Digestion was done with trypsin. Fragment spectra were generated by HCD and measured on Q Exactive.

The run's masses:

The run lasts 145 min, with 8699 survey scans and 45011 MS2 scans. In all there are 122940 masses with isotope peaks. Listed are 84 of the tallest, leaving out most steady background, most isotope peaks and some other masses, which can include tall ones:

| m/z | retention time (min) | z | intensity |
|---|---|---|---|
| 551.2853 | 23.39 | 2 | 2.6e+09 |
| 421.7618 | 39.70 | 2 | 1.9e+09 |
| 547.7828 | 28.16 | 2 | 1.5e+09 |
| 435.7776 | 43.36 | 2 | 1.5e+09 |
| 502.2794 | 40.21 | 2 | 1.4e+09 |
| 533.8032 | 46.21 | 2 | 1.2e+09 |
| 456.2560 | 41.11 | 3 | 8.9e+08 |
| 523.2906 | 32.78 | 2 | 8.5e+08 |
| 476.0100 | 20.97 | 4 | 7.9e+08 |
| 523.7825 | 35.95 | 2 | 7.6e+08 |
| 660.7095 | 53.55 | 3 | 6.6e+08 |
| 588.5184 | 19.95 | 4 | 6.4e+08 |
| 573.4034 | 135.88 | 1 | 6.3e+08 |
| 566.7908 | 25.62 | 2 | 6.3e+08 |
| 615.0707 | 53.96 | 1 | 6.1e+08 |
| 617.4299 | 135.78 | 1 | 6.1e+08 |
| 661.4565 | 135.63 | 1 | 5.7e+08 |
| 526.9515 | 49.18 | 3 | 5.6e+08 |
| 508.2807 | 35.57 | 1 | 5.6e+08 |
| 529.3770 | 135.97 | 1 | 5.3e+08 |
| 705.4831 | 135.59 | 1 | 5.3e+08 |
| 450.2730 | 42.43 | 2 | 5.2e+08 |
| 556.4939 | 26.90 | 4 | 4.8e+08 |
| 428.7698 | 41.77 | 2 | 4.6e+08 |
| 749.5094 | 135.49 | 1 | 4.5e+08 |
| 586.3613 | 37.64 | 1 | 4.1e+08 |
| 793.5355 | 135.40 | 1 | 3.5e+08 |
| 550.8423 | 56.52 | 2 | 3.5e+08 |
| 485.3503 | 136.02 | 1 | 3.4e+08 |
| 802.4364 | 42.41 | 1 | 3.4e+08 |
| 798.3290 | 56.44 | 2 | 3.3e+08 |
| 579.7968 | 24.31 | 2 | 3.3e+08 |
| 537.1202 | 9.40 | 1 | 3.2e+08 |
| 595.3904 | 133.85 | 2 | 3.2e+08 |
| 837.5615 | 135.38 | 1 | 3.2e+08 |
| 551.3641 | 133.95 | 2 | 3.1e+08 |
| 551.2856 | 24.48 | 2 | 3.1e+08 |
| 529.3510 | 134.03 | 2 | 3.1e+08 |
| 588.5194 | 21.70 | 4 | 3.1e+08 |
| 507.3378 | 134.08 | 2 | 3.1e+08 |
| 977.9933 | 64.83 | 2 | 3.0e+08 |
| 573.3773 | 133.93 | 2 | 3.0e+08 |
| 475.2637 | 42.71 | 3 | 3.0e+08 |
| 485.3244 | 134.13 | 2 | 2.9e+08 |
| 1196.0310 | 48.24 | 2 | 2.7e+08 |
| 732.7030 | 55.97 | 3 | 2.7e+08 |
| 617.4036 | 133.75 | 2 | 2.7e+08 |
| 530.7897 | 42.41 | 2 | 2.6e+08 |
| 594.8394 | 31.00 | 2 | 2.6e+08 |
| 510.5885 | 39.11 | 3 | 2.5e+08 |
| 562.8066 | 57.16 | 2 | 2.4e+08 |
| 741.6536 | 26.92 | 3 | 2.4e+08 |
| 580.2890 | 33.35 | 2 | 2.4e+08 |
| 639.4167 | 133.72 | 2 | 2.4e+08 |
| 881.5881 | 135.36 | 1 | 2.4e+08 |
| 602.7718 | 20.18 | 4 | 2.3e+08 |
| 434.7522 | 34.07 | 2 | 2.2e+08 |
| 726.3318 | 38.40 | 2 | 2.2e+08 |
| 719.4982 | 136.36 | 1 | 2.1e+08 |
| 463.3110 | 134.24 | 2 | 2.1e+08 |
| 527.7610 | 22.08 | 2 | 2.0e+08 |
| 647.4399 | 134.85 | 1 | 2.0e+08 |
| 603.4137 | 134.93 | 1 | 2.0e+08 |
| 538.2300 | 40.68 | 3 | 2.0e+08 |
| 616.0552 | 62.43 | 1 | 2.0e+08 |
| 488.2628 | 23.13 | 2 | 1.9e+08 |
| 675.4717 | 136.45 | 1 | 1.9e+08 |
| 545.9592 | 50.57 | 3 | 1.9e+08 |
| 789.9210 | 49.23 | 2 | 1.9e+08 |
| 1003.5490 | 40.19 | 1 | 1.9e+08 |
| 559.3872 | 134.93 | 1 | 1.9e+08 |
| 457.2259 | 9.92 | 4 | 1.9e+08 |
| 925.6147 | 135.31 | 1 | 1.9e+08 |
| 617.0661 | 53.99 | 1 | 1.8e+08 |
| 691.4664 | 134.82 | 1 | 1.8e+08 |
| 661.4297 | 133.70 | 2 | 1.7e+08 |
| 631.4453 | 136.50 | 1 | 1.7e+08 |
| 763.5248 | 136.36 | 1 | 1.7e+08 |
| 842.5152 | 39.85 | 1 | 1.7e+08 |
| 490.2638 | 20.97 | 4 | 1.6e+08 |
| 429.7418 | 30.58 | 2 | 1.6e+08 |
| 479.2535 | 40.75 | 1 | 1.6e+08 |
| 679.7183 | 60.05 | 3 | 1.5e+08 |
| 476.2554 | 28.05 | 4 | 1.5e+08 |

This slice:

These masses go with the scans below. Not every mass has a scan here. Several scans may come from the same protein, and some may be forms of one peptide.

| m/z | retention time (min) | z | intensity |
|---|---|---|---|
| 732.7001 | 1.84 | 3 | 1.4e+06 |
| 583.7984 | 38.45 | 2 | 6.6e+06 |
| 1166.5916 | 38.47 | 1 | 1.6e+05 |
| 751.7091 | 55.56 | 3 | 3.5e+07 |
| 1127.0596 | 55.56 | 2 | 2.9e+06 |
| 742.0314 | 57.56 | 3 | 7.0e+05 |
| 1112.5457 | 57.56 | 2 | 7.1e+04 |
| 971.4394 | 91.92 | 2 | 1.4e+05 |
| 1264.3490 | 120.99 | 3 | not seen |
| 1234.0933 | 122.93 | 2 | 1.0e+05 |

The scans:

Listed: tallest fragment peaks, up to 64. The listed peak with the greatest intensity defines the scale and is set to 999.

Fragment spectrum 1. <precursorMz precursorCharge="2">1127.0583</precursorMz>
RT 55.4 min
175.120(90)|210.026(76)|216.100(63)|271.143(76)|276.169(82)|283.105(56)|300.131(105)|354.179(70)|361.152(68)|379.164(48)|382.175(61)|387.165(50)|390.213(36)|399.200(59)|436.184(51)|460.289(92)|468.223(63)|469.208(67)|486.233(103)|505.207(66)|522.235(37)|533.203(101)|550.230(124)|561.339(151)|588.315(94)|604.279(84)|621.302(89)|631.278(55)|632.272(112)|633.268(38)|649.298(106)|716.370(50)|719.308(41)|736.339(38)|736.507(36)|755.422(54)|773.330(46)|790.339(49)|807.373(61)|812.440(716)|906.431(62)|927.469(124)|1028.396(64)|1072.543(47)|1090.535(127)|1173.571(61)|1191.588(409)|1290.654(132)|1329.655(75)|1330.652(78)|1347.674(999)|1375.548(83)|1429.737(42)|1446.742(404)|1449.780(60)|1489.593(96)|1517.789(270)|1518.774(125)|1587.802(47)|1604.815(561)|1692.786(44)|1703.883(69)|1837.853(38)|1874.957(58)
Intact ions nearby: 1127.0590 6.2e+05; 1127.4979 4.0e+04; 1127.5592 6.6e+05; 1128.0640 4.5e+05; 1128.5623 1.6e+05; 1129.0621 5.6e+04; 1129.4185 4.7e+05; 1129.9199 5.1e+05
What it could be:
1. YSQGNVSAVGVTYDGH[Carbamidomethyl]TALTR | 0.90
Explained peaks:
  175.120 y1
  216.100 int. SQ
  271.143 int. GNV
  276.169 y2
  300.131 int. QGN
  361.152 b3-H2O
  379.164 b3
  387.165 int. SQGN
  399.200 int. QGNV
  436.184 b4
  460.289 y4
  522.235 a5
  533.203 b5-NH3
  550.230 b5
  561.339 y5
  621.302 a6
  632.272 b6-NH3
  649.298 b6
  719.308 b7-NH3
  736.339 b7
  755.422 y6
  790.339 b8-NH3
  807.373 b8
  812.440 y7
  906.431 b9
  927.469 y8
  1090.535 y9
  1173.571 y10-H2O
  1191.588 y10
  1290.654 y11
  1329.655 y12-H2O
  1330.652 y12-NH3
  1347.674 y12
  1446.742 y13
  1517.789 y14
  1587.802 y15-NH3
  1604.815 y15
  1692.786 b16
  1703.883 y16
  1874.957 y18

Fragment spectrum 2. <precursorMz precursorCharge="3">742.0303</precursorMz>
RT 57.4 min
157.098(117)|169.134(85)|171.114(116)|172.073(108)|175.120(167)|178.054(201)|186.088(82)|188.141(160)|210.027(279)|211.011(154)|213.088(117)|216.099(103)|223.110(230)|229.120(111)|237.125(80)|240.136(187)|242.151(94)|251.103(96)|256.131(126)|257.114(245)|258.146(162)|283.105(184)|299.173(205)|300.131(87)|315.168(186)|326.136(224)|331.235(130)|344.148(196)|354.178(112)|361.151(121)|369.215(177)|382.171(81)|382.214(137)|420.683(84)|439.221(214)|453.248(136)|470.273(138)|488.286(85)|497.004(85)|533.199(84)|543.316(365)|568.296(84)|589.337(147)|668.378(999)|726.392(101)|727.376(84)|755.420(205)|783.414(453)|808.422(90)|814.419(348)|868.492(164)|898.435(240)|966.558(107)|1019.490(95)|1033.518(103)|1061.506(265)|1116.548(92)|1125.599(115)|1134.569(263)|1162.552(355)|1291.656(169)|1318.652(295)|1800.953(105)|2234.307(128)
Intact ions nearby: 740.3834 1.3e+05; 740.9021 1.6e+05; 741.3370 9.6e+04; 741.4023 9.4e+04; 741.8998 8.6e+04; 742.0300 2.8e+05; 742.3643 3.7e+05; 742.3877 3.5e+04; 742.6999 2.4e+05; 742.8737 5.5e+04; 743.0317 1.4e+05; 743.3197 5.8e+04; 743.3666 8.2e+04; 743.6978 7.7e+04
Against scan 1, this peptide measures about 29.03 Da lighter. Recurring here: scan 1's y1. Moved by the same mass: that scan's y6 to 726.392, y7 to 783.414, y8 to 898.435, y9 to 1061.506, y10 to 1162.552.
What it could be:
1. YSQGNVSAVGVTYDGHTALT[Formyl]R | 0.85
Explained peaks:
  175.120 y1
  223.110 a2
  240.136 int. VSA-H2O
  251.103 b2
  258.146 int. VSA
  300.131 int. QGN
  315.168 int. SAVG
  361.151 b3-H2O
  470.273 y4-H2O
  488.286 y4
  533.199 b5-NH3
  589.337 y5
  726.392 y6
  783.414 y7
  898.435 y8
  1061.506 y9
  1162.552 y10
  1318.652 y12

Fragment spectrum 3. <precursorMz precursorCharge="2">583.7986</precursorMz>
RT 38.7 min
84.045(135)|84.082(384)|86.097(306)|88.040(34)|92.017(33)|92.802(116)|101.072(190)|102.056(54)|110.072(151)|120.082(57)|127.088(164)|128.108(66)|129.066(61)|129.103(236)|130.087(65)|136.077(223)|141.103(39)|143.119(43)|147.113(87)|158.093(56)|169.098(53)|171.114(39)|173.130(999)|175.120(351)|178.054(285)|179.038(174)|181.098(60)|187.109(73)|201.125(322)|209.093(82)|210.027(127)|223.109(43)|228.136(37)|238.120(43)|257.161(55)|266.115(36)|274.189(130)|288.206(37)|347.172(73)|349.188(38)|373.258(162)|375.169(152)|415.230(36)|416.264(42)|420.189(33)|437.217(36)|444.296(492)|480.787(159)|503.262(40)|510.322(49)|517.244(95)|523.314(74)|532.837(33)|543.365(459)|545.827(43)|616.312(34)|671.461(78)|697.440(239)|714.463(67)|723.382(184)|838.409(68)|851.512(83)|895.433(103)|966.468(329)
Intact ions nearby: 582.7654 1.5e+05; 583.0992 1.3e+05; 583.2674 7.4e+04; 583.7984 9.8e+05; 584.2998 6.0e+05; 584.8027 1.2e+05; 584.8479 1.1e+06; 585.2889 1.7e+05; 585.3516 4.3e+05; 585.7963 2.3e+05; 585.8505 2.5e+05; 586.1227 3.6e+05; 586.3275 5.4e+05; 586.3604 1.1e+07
What it could be:
1. TVAGDGSYQLR | 0.99
Explained peaks:
  84.045 immonium Q-NH3
  86.097 immonium L/I
  88.040 immonium D
  101.072 immonium Q
  136.077 immonium Y
  158.093 y1-NH3
  173.130 a2
  175.120 y1
  201.125 b2
  228.136 int. VAG
  288.206 y2
  416.264 y3
  723.382 y6
  838.409 y7
  895.433 y8
  966.468 y9

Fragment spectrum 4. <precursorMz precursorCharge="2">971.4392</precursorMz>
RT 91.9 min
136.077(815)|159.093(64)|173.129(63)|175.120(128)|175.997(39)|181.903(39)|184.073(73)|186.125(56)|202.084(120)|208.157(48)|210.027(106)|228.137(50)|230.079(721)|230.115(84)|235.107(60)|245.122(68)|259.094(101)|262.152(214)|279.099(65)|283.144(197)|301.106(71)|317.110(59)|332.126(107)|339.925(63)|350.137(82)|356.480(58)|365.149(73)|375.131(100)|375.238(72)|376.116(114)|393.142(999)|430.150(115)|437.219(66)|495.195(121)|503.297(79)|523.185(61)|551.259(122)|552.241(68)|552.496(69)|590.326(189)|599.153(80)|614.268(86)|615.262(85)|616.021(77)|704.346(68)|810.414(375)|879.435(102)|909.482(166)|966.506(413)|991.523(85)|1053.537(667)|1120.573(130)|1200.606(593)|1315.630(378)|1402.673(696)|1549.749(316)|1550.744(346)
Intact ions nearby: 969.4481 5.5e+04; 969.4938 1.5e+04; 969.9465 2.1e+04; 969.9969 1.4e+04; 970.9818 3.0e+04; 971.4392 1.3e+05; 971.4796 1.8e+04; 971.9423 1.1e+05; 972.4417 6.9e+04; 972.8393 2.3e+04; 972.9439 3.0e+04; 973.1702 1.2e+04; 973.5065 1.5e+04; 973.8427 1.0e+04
What it could be: none found

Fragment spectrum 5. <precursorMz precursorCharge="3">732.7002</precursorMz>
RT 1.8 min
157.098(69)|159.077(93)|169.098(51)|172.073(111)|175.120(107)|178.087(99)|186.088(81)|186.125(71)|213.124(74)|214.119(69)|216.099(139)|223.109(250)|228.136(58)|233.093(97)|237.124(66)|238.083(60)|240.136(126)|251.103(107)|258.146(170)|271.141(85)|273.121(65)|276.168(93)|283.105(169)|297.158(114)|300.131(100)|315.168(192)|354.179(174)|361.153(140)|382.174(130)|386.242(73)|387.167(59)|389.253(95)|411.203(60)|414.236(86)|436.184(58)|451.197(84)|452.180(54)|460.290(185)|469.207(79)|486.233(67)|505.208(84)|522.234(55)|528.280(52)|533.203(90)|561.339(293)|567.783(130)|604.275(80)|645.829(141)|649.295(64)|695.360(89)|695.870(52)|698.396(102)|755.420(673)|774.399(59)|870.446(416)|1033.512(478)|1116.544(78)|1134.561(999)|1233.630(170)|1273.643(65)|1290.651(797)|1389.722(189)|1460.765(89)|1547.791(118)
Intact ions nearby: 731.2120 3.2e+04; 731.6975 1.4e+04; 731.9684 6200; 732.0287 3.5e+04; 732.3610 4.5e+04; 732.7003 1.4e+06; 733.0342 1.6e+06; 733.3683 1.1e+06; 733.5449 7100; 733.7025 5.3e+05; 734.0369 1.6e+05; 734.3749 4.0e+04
Relative to scan 2, this peptide measures about 27.99 Da lighter. Recurring here: that scan's b2 and y1. Shifted by that mass: scan 2's y4 to 460.290, y5 to 561.339, y6 to 698.396, y7 to 755.420, y8 to 870.446.
What it could be:
1. YSQGNVSAVGVTYDGHTALTR | 0.99
Explained peaks:
  157.098 int. VG
  159.077 int. SA
  172.073 int. GN
  175.120 y1
  186.088 int. QG
  186.125 y3-H2O^2
  214.119 int. NV
  216.099 int. SQ
  223.109 a2
  228.136 int. AVG
  233.093 b2-H2O
  240.136 int. VSA-H2O
  251.103 b2
  258.146 int. VSA
  271.141 int. GNV
  273.121 int. SQG
  276.168 y2
  300.131 int. QGN
  315.168 int. SAVG
  361.153 b3-H2O
  387.167 int. SQGN
  389.253 y3
  436.184 b4
  460.290 y4
  533.203 b5-NH3
  561.339 y5
  567.783 y10^2
  645.829 y12^2
  649.295 b6
  695.360 y13^2
  698.396 y6
  755.420 y7
  774.399 y15^2
  870.446 y8
  1033.512 y9
  1116.544 y10-H2O
  1134.561 y10
  1233.630 y11
  1290.651 y12
  1389.722 y13
  1460.765 y14
  1547.791 y15

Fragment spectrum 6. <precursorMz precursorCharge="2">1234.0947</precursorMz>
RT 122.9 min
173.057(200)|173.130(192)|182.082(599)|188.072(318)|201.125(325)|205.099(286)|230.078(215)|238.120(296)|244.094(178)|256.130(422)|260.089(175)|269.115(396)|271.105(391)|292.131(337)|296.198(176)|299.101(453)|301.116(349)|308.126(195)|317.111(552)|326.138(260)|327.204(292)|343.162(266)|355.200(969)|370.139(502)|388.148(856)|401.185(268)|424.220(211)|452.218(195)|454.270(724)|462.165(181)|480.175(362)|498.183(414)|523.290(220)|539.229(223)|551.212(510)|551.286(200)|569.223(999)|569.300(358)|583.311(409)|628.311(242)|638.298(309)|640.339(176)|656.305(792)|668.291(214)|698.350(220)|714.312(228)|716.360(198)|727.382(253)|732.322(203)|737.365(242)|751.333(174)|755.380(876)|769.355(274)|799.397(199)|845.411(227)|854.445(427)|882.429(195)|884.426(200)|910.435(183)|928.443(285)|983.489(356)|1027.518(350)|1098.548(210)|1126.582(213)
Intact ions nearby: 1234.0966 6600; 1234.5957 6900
What it could be:
1. VDWPSAVVEGGSSGSGLLTVAGDGSY | 0.90
Explained peaks:
  182.082 y1
  230.078 int. GDG
  238.120 int. PSA-H2O
  244.094 int. EGG
  256.130 int. PSA
  260.089 int. DGS
  269.115 y2
  301.116 int. AGDG
  308.126 y3-H2O
  317.111 int. GDGS
  326.138 y3
  343.162 int. VEGG
  355.200 int. PSAV
  401.185 b3
  454.270 int. PSAVV
  480.175 y5-H2O
  498.183 y5
  551.212 y6-H2O
  569.223 y6
  583.311 int. PSAVVE
  628.311 a6
  638.298 b6-H2O
  656.305 b6
  668.291 y7
  727.382 a7
  737.365 b7-H2O
  751.333 y8-H2O
  755.380 b7
  854.445 b8
  882.429 y9
  983.489 b9

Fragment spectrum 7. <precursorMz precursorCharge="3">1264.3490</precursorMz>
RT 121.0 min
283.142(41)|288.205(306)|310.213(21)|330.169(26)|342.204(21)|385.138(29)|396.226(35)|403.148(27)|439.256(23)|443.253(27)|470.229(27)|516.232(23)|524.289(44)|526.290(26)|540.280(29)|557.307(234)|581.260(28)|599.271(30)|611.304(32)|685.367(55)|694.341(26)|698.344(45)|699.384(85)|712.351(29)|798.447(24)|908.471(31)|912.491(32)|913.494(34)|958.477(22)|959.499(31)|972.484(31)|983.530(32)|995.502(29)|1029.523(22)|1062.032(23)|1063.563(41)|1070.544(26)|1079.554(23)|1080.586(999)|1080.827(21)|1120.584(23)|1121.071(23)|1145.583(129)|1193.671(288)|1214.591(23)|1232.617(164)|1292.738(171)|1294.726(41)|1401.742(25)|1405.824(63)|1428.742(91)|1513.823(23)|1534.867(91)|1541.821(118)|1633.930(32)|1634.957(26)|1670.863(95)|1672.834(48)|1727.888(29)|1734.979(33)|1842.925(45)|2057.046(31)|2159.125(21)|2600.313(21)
What it could be:
1. DLSLNRPYWSPVIEGDTLTVELVLPANLQPGDLR | 0.98
Explained peaks:
  283.142 int. PAN
  288.205 y2
  310.213 int. PVI
  330.169 int. DTL
  342.204 int. VIE
  396.226 int. LPAN
  403.148 int. EGDT
  439.256 int. PVIE
  443.253 int. LTVE
  524.289 int. PANLQ
  540.280 y5-NH3
  557.307 y5
  611.304 int. PVIEGD
  685.367 y6
  699.384 b6
  798.447 y7
  912.491 y8
  913.494 y8 iso1
  959.499 b8
  972.484 b17^2
  983.530 y9
  1063.563 y10-NH3
  1070.544 b19-H2O^2
  1079.554 b19^2
  1080.586 y10
  1145.583 b9
  1193.671 y11
  1232.617 b10
  1292.738 y12
  1405.824 y13
  1428.742 b12
  1513.823 a13
  1534.867 y14
  1541.821 b13
  1633.930 y15
  1670.863 b14
  1727.888 b15
  1734.979 y16
  1842.925 b16
  2057.046 b18

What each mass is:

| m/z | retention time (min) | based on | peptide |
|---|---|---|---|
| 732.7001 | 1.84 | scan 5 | YSQGNVSAVGVTYDGHTALTR |
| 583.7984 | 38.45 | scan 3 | TVAGDGSYQLR |
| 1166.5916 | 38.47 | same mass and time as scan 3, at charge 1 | TVAGDGSYQLR |
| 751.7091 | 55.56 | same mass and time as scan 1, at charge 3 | YSQGNVSAVGVTYDGH[Carbamidomethyl]TALTR |
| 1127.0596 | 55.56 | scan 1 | YSQGNVSAVGVTYDGH[Carbamidomethyl]TALTR |
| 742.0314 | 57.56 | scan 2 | YSQGNVSAVGVTYDGHTALT[Formyl]R |
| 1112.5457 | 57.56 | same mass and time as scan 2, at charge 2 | YSQGNVSAVGVTYDGHTALT[Formyl]R |
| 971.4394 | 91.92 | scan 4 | unknown |
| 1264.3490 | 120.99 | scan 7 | DLSLNRPYWSPVIEGDTLTVELVLPANLQPGDLR |
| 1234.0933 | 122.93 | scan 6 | VDWPSAVVEGGSSGSGLLTVAGDGSY |